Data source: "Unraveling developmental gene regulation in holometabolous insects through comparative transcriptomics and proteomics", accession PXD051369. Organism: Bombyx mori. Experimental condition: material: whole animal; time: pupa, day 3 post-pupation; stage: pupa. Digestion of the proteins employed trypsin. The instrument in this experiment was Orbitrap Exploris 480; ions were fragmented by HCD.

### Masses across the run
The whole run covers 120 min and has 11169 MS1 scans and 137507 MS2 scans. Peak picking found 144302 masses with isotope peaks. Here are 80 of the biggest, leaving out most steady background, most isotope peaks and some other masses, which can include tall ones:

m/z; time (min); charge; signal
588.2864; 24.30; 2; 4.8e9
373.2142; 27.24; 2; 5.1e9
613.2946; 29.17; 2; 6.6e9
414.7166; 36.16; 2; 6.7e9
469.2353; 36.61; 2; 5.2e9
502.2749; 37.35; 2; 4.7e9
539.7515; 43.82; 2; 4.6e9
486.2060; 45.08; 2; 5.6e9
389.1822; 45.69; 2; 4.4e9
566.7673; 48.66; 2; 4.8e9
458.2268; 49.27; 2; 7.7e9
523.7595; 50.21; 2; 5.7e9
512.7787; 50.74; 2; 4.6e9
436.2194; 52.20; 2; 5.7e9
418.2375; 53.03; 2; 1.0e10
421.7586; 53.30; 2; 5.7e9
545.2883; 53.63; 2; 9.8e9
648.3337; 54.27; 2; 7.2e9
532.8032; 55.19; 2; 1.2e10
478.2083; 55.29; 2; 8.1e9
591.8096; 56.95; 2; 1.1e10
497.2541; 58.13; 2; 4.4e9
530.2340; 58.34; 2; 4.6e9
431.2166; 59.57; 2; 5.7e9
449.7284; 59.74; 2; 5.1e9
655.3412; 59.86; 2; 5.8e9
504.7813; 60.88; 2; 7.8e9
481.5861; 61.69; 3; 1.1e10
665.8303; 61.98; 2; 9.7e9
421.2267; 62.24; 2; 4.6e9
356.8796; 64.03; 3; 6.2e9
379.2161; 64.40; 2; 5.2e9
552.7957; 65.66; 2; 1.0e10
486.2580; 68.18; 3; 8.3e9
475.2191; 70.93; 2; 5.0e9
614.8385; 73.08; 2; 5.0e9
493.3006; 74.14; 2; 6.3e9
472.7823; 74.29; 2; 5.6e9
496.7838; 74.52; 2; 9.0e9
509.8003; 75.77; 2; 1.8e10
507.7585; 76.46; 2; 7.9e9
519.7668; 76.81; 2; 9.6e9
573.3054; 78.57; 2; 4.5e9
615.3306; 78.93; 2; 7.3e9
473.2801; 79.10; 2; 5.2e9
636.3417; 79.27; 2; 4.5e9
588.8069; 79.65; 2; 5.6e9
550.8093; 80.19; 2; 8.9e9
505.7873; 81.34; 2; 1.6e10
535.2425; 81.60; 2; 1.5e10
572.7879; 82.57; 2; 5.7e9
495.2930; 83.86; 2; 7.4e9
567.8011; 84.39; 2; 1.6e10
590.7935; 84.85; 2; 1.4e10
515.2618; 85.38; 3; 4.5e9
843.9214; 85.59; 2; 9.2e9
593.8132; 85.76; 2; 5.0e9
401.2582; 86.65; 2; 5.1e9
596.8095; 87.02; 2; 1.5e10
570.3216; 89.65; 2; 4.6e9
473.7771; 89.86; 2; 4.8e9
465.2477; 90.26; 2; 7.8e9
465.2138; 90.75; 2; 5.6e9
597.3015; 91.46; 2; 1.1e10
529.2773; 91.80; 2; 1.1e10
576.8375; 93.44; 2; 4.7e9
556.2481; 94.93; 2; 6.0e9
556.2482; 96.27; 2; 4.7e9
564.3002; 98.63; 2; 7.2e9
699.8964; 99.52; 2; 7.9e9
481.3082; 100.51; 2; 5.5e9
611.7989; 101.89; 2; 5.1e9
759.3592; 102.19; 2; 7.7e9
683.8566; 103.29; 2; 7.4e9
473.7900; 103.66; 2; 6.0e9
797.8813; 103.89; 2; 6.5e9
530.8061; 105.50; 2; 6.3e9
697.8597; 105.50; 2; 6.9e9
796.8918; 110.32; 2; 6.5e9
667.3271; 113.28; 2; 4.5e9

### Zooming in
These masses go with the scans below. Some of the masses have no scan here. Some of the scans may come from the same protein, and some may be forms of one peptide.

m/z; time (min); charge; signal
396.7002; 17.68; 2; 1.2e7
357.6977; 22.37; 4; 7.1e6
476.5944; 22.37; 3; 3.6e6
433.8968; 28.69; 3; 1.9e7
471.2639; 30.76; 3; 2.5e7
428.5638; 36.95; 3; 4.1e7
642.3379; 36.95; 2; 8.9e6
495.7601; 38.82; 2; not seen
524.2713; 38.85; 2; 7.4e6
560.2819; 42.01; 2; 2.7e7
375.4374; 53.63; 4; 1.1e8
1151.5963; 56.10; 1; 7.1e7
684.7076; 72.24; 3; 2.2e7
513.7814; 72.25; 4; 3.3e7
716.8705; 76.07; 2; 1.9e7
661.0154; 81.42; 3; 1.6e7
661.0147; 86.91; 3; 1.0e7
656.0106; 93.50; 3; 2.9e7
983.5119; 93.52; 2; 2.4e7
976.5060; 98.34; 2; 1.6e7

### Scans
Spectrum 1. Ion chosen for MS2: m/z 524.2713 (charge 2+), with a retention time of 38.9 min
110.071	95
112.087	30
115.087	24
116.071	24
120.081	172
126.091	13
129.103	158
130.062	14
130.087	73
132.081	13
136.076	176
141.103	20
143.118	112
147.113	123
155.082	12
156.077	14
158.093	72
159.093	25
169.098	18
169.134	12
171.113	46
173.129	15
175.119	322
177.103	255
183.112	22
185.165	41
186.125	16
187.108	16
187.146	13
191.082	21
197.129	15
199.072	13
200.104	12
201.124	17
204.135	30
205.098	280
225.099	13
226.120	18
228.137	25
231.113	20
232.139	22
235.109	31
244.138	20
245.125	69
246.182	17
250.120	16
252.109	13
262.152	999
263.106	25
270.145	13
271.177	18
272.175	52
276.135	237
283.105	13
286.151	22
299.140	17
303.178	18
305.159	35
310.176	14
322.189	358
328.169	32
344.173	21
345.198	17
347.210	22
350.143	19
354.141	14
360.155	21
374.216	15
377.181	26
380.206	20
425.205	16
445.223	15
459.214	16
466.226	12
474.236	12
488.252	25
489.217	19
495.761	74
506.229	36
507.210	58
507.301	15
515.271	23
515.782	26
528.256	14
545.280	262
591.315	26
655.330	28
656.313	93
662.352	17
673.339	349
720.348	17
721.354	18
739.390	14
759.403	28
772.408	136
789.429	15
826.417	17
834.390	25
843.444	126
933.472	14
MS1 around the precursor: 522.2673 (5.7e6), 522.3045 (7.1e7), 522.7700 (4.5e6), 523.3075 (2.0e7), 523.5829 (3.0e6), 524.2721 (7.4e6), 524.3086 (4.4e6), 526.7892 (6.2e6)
Proposed sequence: GFAVQGNAQR
Confidence: 0.99
Source protein: Apolipophorins (A0A8R2AHC4)
Interpreted peaks:
112.087 imm R-NH3
120.081 imm F
143.118 AV-CO internal
158.093 y(1)-NH3
171.113 AV internal
175.119 y(1)
177.103 a(2)
200.104 AQ internal
205.098 b(2)
228.137 VQ internal
276.135 b(3)
286.151 y(2)-NH3
303.178 y(2)
374.216 y(3)
495.761 y(9)++
515.271 p-H2O++
528.256 y(5)-NH3
545.280 y(5)
656.313 b(7)-H2O
673.339 y(6)
772.408 y(7)
826.417 y(8)-NH3
843.444 y(8)

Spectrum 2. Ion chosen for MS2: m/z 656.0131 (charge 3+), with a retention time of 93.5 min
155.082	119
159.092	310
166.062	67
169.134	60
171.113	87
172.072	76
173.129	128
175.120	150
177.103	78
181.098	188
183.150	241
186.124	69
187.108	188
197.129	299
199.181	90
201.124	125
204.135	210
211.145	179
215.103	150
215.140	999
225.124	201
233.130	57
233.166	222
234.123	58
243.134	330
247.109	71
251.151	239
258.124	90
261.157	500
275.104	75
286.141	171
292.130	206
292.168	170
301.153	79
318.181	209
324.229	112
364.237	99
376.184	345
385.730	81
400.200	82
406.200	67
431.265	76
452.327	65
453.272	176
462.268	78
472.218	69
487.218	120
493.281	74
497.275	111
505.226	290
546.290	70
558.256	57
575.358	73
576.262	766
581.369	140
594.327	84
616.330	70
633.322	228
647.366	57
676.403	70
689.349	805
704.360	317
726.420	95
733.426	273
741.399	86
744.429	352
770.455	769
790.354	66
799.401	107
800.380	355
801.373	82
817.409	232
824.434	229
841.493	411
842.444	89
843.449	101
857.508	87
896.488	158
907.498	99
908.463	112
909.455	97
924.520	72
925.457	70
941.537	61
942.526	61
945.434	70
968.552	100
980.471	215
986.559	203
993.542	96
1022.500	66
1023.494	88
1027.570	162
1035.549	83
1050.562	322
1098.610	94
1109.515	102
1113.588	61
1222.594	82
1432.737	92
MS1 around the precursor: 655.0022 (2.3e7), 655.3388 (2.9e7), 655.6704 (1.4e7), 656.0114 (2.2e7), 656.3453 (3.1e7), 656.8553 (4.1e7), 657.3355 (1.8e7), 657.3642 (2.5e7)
Proposed sequence: [Acetyl]-SIYKPILEYQLAEDGGK
Confidence: 0.90
Source protein: Apolipophorins (A0A8R2AHC4)
Interpreted peaks:
183.150 PI-CO internal
186.124 y(2)-H2O
187.108 y(2)-NH3
204.135 y(2)
211.145 PI internal
215.140 a(2)
225.124 b(2)-H2O
243.134 b(2)
261.157 y(3)
292.130 YQ internal
292.168 YK internal
324.229 PIL internal
376.184 y(4)
400.200 y(8)-H2O++
406.200 b(3)
452.327 KPIL internal
453.272 PILE internal
487.218 y(5)-H2O
505.226 y(5)
558.256 y(6)-H2O
576.262 y(6)
689.349 y(7)
726.420 b(6)-H2O
744.429 b(6)
799.401 y(8)-H2O
800.380 y(8)-NH3
817.409 y(8)
857.508 b(7)
968.552 b(8)-H2O
980.471 y(9)
986.559 b(8)
1109.515 y(10)
1222.594 y(11)
1432.737 y(13)

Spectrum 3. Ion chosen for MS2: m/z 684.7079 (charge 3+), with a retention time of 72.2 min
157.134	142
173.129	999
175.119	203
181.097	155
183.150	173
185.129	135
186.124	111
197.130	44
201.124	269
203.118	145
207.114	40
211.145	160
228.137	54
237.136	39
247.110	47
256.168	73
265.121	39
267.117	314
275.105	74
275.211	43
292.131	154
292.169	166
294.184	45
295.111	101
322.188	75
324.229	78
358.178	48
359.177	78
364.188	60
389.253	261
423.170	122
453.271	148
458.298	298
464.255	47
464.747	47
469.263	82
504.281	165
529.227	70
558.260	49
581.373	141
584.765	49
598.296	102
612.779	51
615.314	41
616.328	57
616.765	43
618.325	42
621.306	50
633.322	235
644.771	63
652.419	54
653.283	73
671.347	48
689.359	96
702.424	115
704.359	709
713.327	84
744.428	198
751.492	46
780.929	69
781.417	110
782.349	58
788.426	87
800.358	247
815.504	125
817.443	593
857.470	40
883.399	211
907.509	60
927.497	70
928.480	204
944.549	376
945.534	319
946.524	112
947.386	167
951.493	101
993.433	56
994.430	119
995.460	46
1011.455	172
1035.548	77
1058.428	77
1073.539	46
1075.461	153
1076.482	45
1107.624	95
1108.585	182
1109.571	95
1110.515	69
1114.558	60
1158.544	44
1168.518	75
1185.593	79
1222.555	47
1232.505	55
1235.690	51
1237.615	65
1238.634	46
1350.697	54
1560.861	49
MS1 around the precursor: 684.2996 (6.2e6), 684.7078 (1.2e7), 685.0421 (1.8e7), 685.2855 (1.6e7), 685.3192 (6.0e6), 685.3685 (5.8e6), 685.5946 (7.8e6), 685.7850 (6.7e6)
Proposed sequence: SIYKPILEYQLAEDGGKK
Confidence: 0.99
Source protein: Apolipophorins (A0A8R2AHC4)
Interpreted peaks:
173.129 a(2)
201.124 b(2)
275.211 y(2)
324.229 PIL internal
364.188 b(3)
389.253 y(4)
453.271 PILE internal
464.255 y(9)-H2O++
464.747 y(9)-NH3++
504.281 y(5)
615.314 y(6)-H2O
633.322 y(6)
702.424 b(6)
704.359 y(7)
780.929 y(14)++
815.504 b(7)
817.443 y(8)
927.497 y(9)-H2O
928.480 y(9)-NH3
944.549 b(8)
1107.624 b(9)
1108.585 y(10)
1235.690 b(10)
1237.615 y(11)
1350.697 y(12)
1560.861 y(14)
Probably co-isolated: M[Oxidation]FQM[Oxidation]SDEFFR [z=2] - y(1) 175.119, b(2) 295.111, y(2) 322.188, b(3) 423.170, y(5) 713.327, y(6) 800.358, y(8) 1075.461

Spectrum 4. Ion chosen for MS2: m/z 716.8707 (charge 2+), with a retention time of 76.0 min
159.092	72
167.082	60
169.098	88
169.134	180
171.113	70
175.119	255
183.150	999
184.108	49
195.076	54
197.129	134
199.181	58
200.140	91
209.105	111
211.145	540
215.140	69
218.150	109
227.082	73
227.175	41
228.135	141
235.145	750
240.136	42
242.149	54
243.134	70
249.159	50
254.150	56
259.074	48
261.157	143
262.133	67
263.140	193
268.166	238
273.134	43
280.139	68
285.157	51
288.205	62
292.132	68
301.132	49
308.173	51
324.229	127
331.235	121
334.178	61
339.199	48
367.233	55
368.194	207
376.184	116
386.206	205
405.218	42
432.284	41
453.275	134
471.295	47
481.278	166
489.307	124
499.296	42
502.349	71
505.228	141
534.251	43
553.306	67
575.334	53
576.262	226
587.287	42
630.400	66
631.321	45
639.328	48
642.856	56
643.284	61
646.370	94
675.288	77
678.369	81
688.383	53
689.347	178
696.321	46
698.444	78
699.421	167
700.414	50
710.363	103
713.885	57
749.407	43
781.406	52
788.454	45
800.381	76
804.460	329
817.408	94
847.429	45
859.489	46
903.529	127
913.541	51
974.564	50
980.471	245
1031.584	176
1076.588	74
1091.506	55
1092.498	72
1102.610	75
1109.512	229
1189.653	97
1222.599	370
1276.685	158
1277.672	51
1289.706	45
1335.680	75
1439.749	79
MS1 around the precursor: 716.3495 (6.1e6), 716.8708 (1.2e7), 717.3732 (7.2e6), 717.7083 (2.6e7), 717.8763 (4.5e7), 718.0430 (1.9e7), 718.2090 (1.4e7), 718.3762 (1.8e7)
Against scan 2, this peptide measures about 533.29 Da lighter. Shared peaks include that scan's y(4), y(5), y(6), y(7), y(8), y(9), y(10) and y(11). Moved by the same mass: that scan's b(6) to 211.145 (b(2) here), b(8) to 453.275 (b(4) here).
Proposed sequence: PILEYQLAEDGGK
Confidence: 0.99
Source protein: Apolipophorins (A0A8R2AHC4)
Interpreted peaks:
183.150 a(2)
211.145 b(2)
261.157 y(3)
324.229 b(3)
376.184 y(4)
453.275 b(4)
505.228 y(5)
576.262 y(6)
689.347 y(7)
800.381 y(8)-NH3
817.408 y(8)
980.471 y(9)
1091.506 y(10)-H2O
1109.512 y(10)
1222.599 y(11)
1335.680 y(12)

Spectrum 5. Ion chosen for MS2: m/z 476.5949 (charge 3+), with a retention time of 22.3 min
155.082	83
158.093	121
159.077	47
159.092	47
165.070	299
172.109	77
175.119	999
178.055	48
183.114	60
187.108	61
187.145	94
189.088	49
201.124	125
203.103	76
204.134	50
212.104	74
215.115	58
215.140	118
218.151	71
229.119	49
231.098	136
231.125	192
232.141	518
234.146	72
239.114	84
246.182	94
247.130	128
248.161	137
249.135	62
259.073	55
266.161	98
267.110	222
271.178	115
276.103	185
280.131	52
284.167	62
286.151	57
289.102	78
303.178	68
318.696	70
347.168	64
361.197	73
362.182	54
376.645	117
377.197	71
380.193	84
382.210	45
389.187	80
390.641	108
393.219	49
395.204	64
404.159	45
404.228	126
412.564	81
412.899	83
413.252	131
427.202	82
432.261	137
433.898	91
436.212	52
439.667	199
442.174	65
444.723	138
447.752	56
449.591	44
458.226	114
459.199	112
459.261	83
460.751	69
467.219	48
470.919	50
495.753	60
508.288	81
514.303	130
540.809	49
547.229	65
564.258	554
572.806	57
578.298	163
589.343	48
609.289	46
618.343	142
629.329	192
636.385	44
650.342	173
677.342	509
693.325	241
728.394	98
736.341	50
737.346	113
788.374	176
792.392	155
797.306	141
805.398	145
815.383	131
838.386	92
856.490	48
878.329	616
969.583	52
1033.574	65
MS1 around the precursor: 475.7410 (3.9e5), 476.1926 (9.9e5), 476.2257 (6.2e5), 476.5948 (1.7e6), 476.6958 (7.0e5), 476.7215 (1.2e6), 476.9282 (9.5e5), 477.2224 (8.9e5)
Proposed sequence: KHEIKVDGQM[Oxidation]VK
Confidence: 0.90
Source protein: Apolipophorins (A0A8R2AHC4)
Interpreted peaks:
246.182 y(2)
249.135 b(2)-NH3
266.161 b(2)
318.696 b(5)++
347.168 y(6)++
377.197 b(3)-H2O
393.219 y(3)
395.204 b(3)
433.898 y(11)+++
460.751 y(8)++
470.919 p-NH3+++
508.288 b(4)
514.303 y(5)-CH4SO
572.806 y(10)-H2O++
578.298 y(5)
618.343 y(11)-CH4SO++
629.329 y(6)-CH4SO
636.385 b(5)
650.342 y(11)++
693.325 y(6)
728.394 y(7)-CH4SO
792.392 y(7)
856.490 y(8)-CH4SO
1033.574 y(9)
Probably co-isolated: M[Oxidation]QIC[Carbamidomethyl]TQR [z=2] - y(1) 175.119, b(2) 276.103, y(2) 303.178, b(3) 389.187, y(3) 404.228, y(4) 564.258, y(5) 677.342, y(6) 805.398

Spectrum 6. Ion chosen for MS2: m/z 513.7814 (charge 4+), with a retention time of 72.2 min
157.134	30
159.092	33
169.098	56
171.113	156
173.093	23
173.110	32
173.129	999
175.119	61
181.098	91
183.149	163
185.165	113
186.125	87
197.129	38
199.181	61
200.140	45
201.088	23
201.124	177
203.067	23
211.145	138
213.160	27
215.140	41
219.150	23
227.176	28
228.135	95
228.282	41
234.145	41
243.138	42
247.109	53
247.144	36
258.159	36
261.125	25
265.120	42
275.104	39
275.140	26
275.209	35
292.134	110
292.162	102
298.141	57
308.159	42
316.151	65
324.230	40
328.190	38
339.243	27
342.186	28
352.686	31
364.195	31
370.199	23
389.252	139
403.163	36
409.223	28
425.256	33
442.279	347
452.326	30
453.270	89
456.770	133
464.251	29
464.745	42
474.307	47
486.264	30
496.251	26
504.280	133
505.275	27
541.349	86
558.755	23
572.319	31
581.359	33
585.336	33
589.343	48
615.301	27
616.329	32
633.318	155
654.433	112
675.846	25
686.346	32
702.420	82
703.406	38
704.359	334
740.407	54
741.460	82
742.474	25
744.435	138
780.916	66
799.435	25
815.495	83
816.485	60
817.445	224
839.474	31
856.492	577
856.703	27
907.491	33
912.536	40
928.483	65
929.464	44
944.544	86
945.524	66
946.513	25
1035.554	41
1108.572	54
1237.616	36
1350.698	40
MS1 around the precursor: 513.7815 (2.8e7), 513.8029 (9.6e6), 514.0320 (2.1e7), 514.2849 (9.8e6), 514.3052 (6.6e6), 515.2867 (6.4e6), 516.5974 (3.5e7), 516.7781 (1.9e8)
The same neutral mass as scan 3, at another charge and at about the same time. Shared peaks include that scan's y(5), y(6), y(7), y(8), y(10), y(11), y(12) and y(14)++.
Proposed sequence: SIYKPILEYQLAEDGGKK
Confidence: 0.99
Source protein: Apolipophorins (A0A8R2AHC4)
Interpreted peaks:
173.093 AE-CO internal
173.129 a(2)
183.149 PI-CO internal
186.125 GK internal
199.181 IL-CO internal
201.088 AE internal
201.124 b(2)
211.145 PI internal
227.176 IL internal
275.209 y(2)
308.159 y(6)-H2O++
324.230 PIL internal
339.243 KPI internal
352.686 y(7)++
370.199 y(10)+++
389.252 y(4)
409.223 y(8)++
452.326 KPIL internal
453.270 PILE internal
464.251 y(9)-H2O++
464.745 y(9)-NH3++
486.264 y(5)-H2O
504.280 y(5)
572.319 b(5)-NH3
589.343 b(5)
615.301 y(6)-H2O
633.318 y(6)
675.846 y(12)++
686.346 y(7)-H2O
702.420 b(6)
704.359 y(7)
780.916 y(14)++
799.435 y(8)-H2O
815.495 b(7)
817.445 y(8)
928.483 y(9)-NH3
944.544 b(8)
1108.572 y(10)
1237.616 y(11)
1350.698 y(12)

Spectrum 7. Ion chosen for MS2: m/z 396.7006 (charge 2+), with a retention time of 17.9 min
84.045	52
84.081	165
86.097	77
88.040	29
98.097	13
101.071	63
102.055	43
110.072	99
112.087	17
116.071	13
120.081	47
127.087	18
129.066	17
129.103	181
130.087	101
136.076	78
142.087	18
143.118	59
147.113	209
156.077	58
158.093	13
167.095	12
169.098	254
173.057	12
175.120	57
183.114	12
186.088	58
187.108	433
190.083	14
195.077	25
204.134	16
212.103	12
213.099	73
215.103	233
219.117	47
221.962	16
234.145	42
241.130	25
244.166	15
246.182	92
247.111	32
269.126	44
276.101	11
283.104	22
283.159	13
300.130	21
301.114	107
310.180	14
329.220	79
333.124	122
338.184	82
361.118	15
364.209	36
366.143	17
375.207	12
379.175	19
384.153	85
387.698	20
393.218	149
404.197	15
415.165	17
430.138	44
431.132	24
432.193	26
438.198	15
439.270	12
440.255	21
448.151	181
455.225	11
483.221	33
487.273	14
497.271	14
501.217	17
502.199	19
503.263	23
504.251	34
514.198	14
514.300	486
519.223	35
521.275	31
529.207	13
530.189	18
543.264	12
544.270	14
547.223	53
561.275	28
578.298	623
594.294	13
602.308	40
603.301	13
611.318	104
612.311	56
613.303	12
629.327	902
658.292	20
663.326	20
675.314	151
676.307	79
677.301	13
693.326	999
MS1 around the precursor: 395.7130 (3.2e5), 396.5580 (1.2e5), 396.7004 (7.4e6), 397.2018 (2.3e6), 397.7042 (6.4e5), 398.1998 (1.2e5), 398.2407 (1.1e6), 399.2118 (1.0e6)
Relative to scan 5, this peptide measures about 635.38 Da lighter. Shared peaks include that scan's y(2), y(3), y(5) and y(6).
Proposed sequence: VDGQM[Oxidation]VK
Confidence: 0.99
Source protein: Apolipophorins (A0A8R2AHC4)
Interpreted peaks:
84.045 imm Q-NH3
84.081 imm K-NH3
88.040 imm D
101.071 imm Q
129.103 y(1)-H2O
130.087 y(1)-NH3
147.113 y(1)
158.093 GQ-CO internal
173.057 DG internal
186.088 GQ internal
187.108 a(2)
215.103 b(2)
219.117 M[Oxidation]V-CO internal
246.182 y(2)
247.111 M[Oxidation]V internal
276.101 QM[Oxidation] internal
301.114 DGQ internal
329.220 y(3)-CH4SO
333.124 GQM[Oxidation] internal
375.207 y(3)-H2O
387.698 p-H2O++
393.218 y(3)
432.193 GQM[Oxidation]V internal
448.151 DGQM[Oxidation] internal
483.221 b(5)-CH4SO
503.263 y(4)-H2O
504.251 y(4)-NH3
514.300 y(5)-CH4SO
519.223 a(5)
521.275 y(4)
529.207 b(5)-H2O
530.189 b(5)-NH3
547.223 b(5)
561.275 y(5)-NH3
578.298 y(5)
629.327 y(6)-CH4SO
675.314 y(6)-H2O
693.326 y(6)

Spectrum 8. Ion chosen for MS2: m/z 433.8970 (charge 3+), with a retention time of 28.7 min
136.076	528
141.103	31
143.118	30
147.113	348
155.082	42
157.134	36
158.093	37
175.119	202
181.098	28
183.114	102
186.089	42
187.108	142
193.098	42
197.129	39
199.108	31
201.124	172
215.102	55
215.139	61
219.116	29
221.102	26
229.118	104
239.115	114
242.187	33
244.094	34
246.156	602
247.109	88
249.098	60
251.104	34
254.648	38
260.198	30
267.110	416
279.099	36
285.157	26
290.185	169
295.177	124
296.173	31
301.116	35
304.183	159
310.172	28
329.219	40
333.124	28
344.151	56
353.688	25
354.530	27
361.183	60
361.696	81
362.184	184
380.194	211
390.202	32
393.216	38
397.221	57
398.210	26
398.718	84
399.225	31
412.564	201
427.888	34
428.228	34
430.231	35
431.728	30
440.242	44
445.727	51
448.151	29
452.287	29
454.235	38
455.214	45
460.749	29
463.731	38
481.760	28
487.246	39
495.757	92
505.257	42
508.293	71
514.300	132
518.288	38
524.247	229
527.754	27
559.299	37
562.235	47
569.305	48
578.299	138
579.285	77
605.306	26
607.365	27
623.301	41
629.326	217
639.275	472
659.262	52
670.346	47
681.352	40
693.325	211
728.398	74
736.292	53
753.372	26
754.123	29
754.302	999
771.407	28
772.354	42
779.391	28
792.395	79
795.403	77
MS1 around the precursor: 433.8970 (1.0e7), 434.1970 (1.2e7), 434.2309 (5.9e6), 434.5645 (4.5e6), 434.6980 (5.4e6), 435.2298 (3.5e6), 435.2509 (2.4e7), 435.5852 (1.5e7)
Relative to scan 5, this peptide measures about 128.09 Da lighter. Shared peaks include scan 5's y(3), y(5), y(6), y(7) and y(8)++. Shifted by that mass, divided by the ion's charge: that scan's b(3) to 267.110 (b(2) here), b(4) to 380.194 (b(3) here), b(5) to 508.293 (b(4) here), b(5)++ to 254.648 (b(4)++ here).
Proposed sequence: HEIKVDGQM[Oxidation]VK
Confidence: 0.99
Source protein: Apolipophorins (A0A8R2AHC4)
Interpreted peaks:
147.113 y(1)
239.115 a(2)
249.098 b(2)-H2O
254.648 b(4)++
267.110 b(2)
295.177 b(5)-H2O++
301.116 DGQ internal
304.183 b(5)++
329.219 y(3)-CH4SO
333.124 GQM[Oxidation] internal
361.696 b(6)++
362.184 b(3)-H2O
380.194 b(3)
393.216 y(3)
412.564 p-CH4SO+++
445.727 b(8)-NH3++
448.151 DGQM[Oxidation] internal
454.235 b(8)++
460.749 y(8)++
508.293 b(4)
514.300 y(5)-CH4SO
527.754 b(9)++
578.299 y(5)
629.326 y(6)-CH4SO
693.325 y(6)
728.398 y(7)-CH4SO
792.395 y(7)
Probably co-isolated: IDDYDAR [z=2] - y(1) 175.119, b(2) 229.118, y(2) 246.156, y(3) 361.183, y(4) 524.247, y(5) 639.275, y(6) 754.302

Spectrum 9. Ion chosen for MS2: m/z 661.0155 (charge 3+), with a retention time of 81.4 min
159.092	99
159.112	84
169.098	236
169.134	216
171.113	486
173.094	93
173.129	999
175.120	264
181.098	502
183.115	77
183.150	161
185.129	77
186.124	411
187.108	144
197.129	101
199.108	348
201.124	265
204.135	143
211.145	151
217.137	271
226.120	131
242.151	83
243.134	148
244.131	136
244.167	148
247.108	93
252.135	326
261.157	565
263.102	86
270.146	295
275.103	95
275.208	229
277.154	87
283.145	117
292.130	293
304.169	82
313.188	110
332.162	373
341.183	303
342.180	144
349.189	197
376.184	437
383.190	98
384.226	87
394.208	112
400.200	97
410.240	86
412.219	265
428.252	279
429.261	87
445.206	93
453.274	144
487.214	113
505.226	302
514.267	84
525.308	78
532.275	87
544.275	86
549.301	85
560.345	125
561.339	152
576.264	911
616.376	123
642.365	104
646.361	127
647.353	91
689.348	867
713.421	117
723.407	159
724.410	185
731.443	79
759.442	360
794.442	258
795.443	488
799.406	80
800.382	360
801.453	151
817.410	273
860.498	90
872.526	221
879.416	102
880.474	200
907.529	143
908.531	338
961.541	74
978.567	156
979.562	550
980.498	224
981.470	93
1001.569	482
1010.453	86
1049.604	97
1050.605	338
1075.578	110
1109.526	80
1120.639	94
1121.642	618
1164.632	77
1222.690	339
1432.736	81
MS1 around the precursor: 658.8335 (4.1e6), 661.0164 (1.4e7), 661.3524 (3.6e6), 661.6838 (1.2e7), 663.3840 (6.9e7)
Relative to scan 2, the neutral mass is about 15.01 Da heavier. The peaks in common include that scan's y(2), y(3), y(4), y(5), y(6), y(7), y(8) and y(13). Moved by the same mass: scan 2's b(6) to 759.442, b(7) to 872.526, b(8) to 1001.569.
Proposed sequence: SIYK[Carbamidomethyl]PILEYQLAEDGGK
Confidence: 0.70
Next best: other 0.30
Source protein: Apolipophorins (A0A8R2AHC4), if the peptide is right
Interpreted peaks:
173.129 a(2)
183.115 b(2)-H2O
186.124 y(2)-H2O
187.108 y(2)-NH3
201.124 b(2)
204.135 y(2)
244.131 y(3)-NH3
261.157 y(3)
313.188 QLA internal
376.184 y(4)
400.200 y(8)-H2O++
428.252 b(7)-NH3++
453.274 PILE internal
487.214 y(5)-H2O
505.226 y(5)
532.275 b(4)-NH3
549.301 b(4)
576.264 y(6)
646.361 b(5)
689.348 y(7)
731.443 a(6)
759.442 b(6)
800.382 y(8)-NH3
817.410 y(8)
872.526 b(7)
1001.569 b(8)
1164.632 b(9)
1432.736 y(13)

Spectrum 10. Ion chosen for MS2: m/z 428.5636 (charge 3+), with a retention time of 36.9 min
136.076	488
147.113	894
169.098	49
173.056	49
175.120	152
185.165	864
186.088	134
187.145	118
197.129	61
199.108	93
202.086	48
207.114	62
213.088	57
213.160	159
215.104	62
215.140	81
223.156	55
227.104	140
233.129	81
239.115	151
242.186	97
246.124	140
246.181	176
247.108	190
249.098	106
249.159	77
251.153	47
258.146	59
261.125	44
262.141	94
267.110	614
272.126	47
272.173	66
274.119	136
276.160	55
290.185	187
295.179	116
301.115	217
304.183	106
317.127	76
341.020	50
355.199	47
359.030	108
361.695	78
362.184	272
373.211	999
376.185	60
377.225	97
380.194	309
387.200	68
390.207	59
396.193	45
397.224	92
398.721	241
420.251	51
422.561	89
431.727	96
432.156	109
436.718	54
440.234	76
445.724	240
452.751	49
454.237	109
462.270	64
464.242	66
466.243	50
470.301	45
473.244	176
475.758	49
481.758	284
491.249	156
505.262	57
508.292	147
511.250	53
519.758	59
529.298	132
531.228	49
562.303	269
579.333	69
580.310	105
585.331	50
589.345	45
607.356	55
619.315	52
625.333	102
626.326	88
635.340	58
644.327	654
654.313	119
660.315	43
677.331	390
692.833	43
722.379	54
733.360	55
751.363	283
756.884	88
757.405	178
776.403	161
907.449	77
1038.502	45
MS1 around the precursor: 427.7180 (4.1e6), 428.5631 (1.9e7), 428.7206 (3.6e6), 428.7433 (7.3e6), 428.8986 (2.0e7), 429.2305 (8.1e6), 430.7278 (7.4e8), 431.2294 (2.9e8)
Relative to scan 8, this peptide measures about 16.00 Da lighter. Recurring here: that scan's b(2), b(3), b(4), b(5)++, b(6)++, b(8)++ and y(1). Shifted by that mass, divided by the ion's charge: scan 8's b(9)++ to 519.758, y(3) to 377.225, y(5) to 562.303, y(6) to 677.331, y(7) to 776.403.
Proposed sequence: HEIKVDGQMVK
Confidence: 0.99
Source protein: Apolipophorins (A0A8R2AHC4)
Interpreted peaks:
147.113 y(1)
239.115 a(2)
246.181 y(2)
249.098 b(2)-H2O
267.110 b(2)
272.126 VDG internal
295.179 b(5)-H2O++
301.115 DGQ internal
304.183 b(5)++
317.127 GQM internal
361.695 b(6)++
362.184 b(3)-H2O
377.225 y(3)
380.194 b(3)
390.207 b(7)++
422.561 p-H2O+++
432.156 DGQM internal
445.724 b(8)-NH3++
452.751 y(8)++
454.237 b(8)++
470.301 EIKV internal
508.292 b(4)
511.250 b(9)-NH3++
519.758 b(9)++
562.303 y(5)
589.345 b(5)-H2O
607.356 b(5)
677.331 y(6)
722.379 b(6)
776.403 y(7)
907.449 b(8)
1038.502 b(9)

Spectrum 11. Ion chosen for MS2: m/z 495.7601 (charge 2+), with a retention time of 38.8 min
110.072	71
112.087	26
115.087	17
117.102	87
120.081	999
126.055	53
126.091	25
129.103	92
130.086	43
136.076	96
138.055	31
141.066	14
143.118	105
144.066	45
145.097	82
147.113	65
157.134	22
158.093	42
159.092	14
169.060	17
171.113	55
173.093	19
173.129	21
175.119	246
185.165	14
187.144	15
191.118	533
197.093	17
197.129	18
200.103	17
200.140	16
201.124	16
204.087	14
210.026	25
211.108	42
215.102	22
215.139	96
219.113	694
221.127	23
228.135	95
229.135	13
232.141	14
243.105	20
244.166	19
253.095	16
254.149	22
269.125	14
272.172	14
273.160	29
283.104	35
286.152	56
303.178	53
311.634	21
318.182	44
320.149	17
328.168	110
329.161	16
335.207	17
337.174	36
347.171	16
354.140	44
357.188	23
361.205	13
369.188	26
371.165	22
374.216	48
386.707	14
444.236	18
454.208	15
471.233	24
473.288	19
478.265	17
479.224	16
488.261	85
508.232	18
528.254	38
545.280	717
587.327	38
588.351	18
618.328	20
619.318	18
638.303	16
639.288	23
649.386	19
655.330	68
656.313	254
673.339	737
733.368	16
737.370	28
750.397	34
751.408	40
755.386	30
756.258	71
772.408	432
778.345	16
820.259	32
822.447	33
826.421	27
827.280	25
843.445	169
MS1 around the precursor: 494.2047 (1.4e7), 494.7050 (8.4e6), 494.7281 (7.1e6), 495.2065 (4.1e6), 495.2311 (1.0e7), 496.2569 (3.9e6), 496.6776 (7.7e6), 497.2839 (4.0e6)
Compared with scan 1, this peptide measures about 57.02 Da lighter. The peaks in common include scan 1's y(1), y(2), y(3), y(5), y(6), y(7) and y(8). Moved by the same mass: scan 1's b(3) to 219.113 (b(2) here).
Proposed sequence: FAVQGNAQR
Confidence: 0.99
Source protein: Apolipophorins (A0A8R2AHC4)
Interpreted peaks:
112.087 imm R-NH3
120.081 imm F
143.118 AV-CO internal
158.093 y(1)-NH3
171.113 AV internal
175.119 y(1)
191.118 a(2)
200.103 AQ internal
200.140 VQ-CO internal
219.113 b(2)
228.135 VQ internal
286.152 y(2)-NH3
303.178 y(2)
318.182 b(3)
337.174 y(6)++
357.188 y(3)-NH3
374.216 y(3)
386.707 y(7)++
471.233 y(4)-NH3
488.261 y(4)
528.254 y(5)-NH3
545.280 y(5)
656.313 y(6)-NH3
673.339 y(6)
755.386 y(7)-NH3
772.408 y(7)
826.421 y(8)-NH3
843.445 y(8)

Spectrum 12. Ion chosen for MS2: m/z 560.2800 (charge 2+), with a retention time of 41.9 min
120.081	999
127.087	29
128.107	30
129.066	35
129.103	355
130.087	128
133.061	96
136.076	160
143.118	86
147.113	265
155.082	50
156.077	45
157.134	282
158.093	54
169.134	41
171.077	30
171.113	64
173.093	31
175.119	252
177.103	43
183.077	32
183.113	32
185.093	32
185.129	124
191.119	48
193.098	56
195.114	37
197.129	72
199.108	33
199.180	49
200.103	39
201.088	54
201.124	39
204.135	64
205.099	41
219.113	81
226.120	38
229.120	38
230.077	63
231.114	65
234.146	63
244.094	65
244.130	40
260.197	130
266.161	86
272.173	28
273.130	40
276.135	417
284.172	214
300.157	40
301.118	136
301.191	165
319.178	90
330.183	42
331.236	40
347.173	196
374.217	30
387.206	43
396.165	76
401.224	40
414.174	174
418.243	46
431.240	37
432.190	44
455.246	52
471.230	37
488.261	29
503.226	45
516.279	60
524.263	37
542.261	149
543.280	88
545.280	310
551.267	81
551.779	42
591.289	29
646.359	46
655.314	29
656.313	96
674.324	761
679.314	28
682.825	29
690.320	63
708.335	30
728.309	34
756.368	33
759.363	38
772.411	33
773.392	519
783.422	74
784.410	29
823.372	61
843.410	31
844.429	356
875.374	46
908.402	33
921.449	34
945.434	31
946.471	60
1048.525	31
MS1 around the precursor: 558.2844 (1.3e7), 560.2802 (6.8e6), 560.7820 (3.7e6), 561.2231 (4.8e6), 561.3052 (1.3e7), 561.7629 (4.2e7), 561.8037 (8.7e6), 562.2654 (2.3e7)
Compared with scan 1, this peptide measures about 72.02 Da heavier. Recurring here: scan 1's y(1), y(3) and y(5). Shifted by that mass: that scan's y(7) to 844.429 (y(8) here).
Proposed sequence: AGFAVQ[Deamidated]GNAQR
Confidence: 0.99
Source protein: Apolipophorins (A0A8R2AHC4)
Interpreted peaks:
120.081 imm F
129.066 b(2)
143.118 AV-CO internal
158.093 y(1)-NH3
171.113 AV internal
175.119 y(1)
177.103 GF-CO internal
191.119 FA-CO internal
200.103 AQ internal
201.124 VQ[Deamidated]-CO internal
205.099 GF internal
219.113 FA internal
229.120 VQ[Deamidated] internal
276.135 b(3)
300.157 AVQ[Deamidated] internal
319.178 a(4)
347.173 b(4)
374.217 y(3)
471.230 y(4)-NH3
488.261 y(4)
545.280 y(5)
674.324 y(6)
756.368 y(7)-NH3
773.392 y(7)
844.429 y(8)
1048.525 y(10)

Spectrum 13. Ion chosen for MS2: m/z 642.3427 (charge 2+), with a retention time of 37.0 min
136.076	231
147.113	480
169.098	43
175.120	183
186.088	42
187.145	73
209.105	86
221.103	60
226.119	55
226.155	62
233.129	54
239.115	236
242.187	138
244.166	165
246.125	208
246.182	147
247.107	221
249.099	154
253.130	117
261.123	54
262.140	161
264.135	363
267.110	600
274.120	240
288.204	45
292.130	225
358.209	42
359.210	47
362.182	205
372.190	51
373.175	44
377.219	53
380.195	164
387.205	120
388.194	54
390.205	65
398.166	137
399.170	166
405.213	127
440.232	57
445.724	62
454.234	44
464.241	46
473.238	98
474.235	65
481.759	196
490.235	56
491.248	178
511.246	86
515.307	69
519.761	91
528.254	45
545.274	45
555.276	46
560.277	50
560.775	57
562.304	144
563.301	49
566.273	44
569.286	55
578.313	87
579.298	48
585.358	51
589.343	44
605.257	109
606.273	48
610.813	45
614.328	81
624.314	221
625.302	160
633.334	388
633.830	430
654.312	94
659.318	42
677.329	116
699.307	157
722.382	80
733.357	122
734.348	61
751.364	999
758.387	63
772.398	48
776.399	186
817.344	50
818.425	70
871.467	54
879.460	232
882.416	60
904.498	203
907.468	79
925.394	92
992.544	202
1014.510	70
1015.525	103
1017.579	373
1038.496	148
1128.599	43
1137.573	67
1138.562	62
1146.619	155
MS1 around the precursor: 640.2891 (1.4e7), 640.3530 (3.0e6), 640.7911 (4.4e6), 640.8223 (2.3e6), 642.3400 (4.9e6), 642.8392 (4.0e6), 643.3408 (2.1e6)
Same neutral mass as scan 10, in a different charge state and at about the same time. The peaks in common include scan 10's b(9), b(9)++, y(1), y(2), y(3), y(5), y(6) and y(7).
Proposed sequence: HEIKVDGQMVK
Confidence: 0.99
Source protein: Apolipophorins (A0A8R2AHC4)
Interpreted peaks:
147.113 y(1)
239.115 a(2)
246.182 y(2)
249.099 b(2)-H2O
267.110 b(2)
359.210 y(3)-H2O
362.182 b(3)-H2O
377.219 y(3)
380.195 b(3)
390.205 b(7)++
445.724 b(8)-NH3++
454.234 b(8)++
511.246 b(9)-NH3++
519.761 b(9)++
545.274 y(5)-NH3
560.277 b(10)-H2O++
560.775 b(10)-NH3++
562.304 y(5)
569.286 b(10)++
589.343 b(5)-H2O
633.334 p-H2O++
633.830 p-NH3++
659.318 y(6)-H2O
677.329 y(6)
722.382 b(6)
758.387 y(7)-H2O
776.399 y(7)
904.498 y(8)
907.468 b(8)
1017.579 y(9)
1038.496 b(9)
1128.599 y(10)-H2O
1137.573 b(10)
1146.619 y(10)
Probably co-isolated: QYLKPYTQDK [z=2] - y(2) 262.140, b(2) 292.130, b(3) 405.213, y(4) 491.248, y(5) 654.312, y(6) 751.364, y(7) 879.460, y(8) 992.544

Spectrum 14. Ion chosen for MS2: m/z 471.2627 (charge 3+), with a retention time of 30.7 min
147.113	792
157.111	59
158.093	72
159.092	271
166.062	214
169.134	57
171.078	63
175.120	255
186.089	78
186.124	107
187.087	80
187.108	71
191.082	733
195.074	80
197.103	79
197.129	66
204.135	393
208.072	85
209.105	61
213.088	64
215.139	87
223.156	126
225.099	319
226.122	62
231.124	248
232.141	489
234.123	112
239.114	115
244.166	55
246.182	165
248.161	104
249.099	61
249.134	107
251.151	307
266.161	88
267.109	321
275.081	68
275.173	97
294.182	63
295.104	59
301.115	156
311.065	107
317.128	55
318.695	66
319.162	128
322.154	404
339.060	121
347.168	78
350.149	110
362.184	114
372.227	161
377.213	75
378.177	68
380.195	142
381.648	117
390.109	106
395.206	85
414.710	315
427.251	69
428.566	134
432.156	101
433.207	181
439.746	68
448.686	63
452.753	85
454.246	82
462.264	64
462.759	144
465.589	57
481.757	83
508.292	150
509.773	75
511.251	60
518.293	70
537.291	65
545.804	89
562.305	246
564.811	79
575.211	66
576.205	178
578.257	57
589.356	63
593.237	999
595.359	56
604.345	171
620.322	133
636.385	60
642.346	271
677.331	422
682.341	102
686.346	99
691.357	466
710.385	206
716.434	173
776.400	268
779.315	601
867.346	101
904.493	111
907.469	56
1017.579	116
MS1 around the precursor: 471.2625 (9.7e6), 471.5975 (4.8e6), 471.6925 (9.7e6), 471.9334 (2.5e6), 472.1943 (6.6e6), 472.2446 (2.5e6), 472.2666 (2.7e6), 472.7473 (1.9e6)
Against scan 5, this peptide measures about 16.00 Da lighter. The peaks in common include that scan's b(2), b(3), b(4), b(5), b(5)++ and y(2). Shifted by that mass, divided by the ion's charge: scan 5's y(5) to 562.305, y(6) to 677.331, y(7) to 776.400, y(8)++ to 452.753, y(9) to 1017.579.
Proposed sequence: KHEIKVDGQMVK
Confidence: 0.99
Source protein: Apolipophorins (A0A8R2AHC4)
Interpreted peaks:
147.113 y(1)
246.182 y(2)
249.134 b(2)-NH3
266.161 b(2)
301.115 DGQ internal
317.128 GQM internal
318.695 b(5)++
378.177 b(3)-NH3
380.195 y(7)-NH3++
395.206 b(3)
428.566 y(11)+++
432.156 DGQM internal
452.753 y(8)++
465.589 p-NH3+++
508.292 b(4)
509.773 b(9)-NH3++
562.305 y(5)
564.811 y(10)-H2O++
636.385 b(5)
642.346 y(11)++
677.331 y(6)
776.400 y(7)
904.493 y(8)
1017.579 y(9)

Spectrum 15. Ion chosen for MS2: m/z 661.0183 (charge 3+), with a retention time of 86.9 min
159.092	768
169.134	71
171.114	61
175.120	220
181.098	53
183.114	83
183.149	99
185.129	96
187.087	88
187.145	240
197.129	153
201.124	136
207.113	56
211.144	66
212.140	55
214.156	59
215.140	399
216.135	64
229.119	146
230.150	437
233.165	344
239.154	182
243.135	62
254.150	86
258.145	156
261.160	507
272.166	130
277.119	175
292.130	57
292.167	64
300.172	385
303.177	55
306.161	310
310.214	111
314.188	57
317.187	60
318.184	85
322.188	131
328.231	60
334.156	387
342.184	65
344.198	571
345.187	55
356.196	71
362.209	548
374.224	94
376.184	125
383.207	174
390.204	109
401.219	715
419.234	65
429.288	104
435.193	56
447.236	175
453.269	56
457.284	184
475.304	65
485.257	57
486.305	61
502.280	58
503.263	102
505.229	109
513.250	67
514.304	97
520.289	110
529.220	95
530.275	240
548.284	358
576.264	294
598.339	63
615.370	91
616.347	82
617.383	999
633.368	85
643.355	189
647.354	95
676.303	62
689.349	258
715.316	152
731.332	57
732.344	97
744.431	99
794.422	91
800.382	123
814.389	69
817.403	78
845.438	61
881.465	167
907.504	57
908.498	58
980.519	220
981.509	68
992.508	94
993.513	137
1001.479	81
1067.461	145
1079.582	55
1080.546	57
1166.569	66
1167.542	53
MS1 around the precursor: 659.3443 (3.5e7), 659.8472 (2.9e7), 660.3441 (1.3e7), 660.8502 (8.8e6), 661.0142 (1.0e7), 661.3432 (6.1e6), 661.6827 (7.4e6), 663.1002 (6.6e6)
Proposed sequence: SIYK[Carbamidomethyl]PILEYQLAEDGGK
Confidence: 0.20
Next best: [Carbamidomethyl]-SIYKPILEYQLAEDGGK 0.10; other 0.70
Source protein: Apolipophorins (A0A8R2AHC4), if the peptide is right
Interpreted peaks (best match):
183.114 b(2)-H2O
201.124 b(2)
261.160 y(3)
376.184 y(4)
505.229 y(5)
576.264 y(6)
689.349 y(7)
794.422 b(13)-H2O++
800.382 y(8)-NH3
817.403 y(8)

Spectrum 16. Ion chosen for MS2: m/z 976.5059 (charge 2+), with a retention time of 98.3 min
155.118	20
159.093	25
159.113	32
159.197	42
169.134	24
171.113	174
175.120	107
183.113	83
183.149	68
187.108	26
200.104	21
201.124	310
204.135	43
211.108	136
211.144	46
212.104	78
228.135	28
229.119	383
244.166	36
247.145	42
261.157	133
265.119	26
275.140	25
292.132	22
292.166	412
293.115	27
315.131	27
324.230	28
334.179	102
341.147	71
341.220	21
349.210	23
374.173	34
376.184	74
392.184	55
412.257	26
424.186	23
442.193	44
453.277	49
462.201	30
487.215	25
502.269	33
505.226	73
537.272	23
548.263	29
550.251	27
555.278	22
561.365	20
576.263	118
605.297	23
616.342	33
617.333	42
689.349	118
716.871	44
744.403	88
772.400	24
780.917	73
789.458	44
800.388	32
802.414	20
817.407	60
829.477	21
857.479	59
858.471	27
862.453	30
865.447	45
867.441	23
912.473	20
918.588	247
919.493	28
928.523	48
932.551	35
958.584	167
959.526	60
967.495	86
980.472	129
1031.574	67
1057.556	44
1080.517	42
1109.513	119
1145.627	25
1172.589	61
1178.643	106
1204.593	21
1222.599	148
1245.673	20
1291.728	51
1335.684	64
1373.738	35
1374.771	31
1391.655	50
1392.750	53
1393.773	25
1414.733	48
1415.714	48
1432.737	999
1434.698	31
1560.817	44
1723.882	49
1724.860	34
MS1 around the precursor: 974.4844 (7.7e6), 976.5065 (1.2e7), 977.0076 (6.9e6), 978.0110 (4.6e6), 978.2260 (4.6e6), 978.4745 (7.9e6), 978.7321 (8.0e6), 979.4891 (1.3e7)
Against scan 2, the neutral mass is about 14.02 Da lighter. Recurring here: scan 2's y(5), y(6), y(7), y(8), y(9), y(10), y(11) and y(13). Moved by the same mass: that scan's b(2) to 229.119, b(3) to 392.184.
Proposed sequence: [Formyl]-SIYKPILEYQLAEDGGK
Confidence: 0.85
Next best: other 0.15
Source protein: Apolipophorins (A0A8R2AHC4)
Interpreted peaks:
183.149 PI-CO internal
187.108 y(2)-NH3
201.124 a(2)
204.135 y(2)
211.108 b(2)-H2O
211.144 PI internal
229.119 b(2)
261.157 y(3)
265.119 EY-CO internal
292.132 YQ internal
292.166 YK internal
293.115 EY internal
324.230 PIL internal
374.173 b(3)-H2O
376.184 y(4)
392.184 b(3)
487.215 y(5)-H2O
502.269 b(4)-H2O
505.226 y(5)
576.263 y(6)
617.333 b(5)
689.349 y(7)
716.871 y(13)++
772.400 y(14)-NH3++
780.917 y(14)++
800.388 y(8)-NH3
817.407 y(8)
862.453 y(15)++
967.495 p-H2O++
980.472 y(9)
1109.513 y(10)
1204.593 y(11)-H2O
1222.599 y(11)
1335.684 y(12)
1414.733 y(13)-H2O
1415.714 y(13)-NH3
1432.737 y(13)
1723.882 y(15)

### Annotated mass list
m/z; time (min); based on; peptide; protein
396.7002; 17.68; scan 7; VDGQM[Oxidation]VK; Apolipophorins (A0A8R2AHC4)
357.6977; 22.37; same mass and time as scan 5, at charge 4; KHEIKVDGQM[Oxidation]VK; Apolipophorins (A0A8R2AHC4)
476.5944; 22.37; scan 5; KHEIKVDGQM[Oxidation]VK; Apolipophorins (A0A8R2AHC4)
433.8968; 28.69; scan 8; HEIKVDGQM[Oxidation]VK; Apolipophorins (A0A8R2AHC4)
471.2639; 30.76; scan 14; KHEIKVDGQMVK; Apolipophorins (A0A8R2AHC4)
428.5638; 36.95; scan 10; HEIKVDGQMVK; Apolipophorins (A0A8R2AHC4)
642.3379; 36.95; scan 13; HEIKVDGQMVK; Apolipophorins (A0A8R2AHC4)
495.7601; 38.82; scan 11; FAVQGNAQR; Apolipophorins (A0A8R2AHC4)
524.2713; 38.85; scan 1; GFAVQGNAQR; Apolipophorins (A0A8R2AHC4)
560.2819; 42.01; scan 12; AGFAVQ[Deamidated]GNAQR; Apolipophorins (A0A8R2AHC4)
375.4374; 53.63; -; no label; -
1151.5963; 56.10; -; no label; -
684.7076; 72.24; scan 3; SIYKPILEYQLAEDGGKK; Apolipophorins (A0A8R2AHC4)
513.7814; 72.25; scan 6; SIYKPILEYQLAEDGGKK; Apolipophorins (A0A8R2AHC4)
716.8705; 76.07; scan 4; PILEYQLAEDGGK; Apolipophorins (A0A8R2AHC4)
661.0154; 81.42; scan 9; SIYK[Carbamidomethyl]PILEYQLAEDGGK (uncertain); Apolipophorins (A0A8R2AHC4), if the peptide is right
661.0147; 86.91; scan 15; SIYK[Carbamidomethyl]PILEYQLAEDGGK (only a guess); Apolipophorins (A0A8R2AHC4), if the peptide is right
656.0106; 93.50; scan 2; [Acetyl]-SIYKPILEYQLAEDGGK; Apolipophorins (A0A8R2AHC4)
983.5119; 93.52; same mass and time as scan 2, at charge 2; [Acetyl]-SIYKPILEYQLAEDGGK; Apolipophorins (A0A8R2AHC4)
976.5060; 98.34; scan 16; [Formyl]-SIYKPILEYQLAEDGGK; Apolipophorins (A0A8R2AHC4)

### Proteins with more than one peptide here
- Scans 1, 2, 3, 4, 5, 6, 7, 8, 10, 11, 12, 13, 14 and 16: 9 peptides of Apolipophorins (A0A8R2AHC4). These scans cover residues 1086-1125 of its 3317 residues. Scans 9 and 15 may belong here too.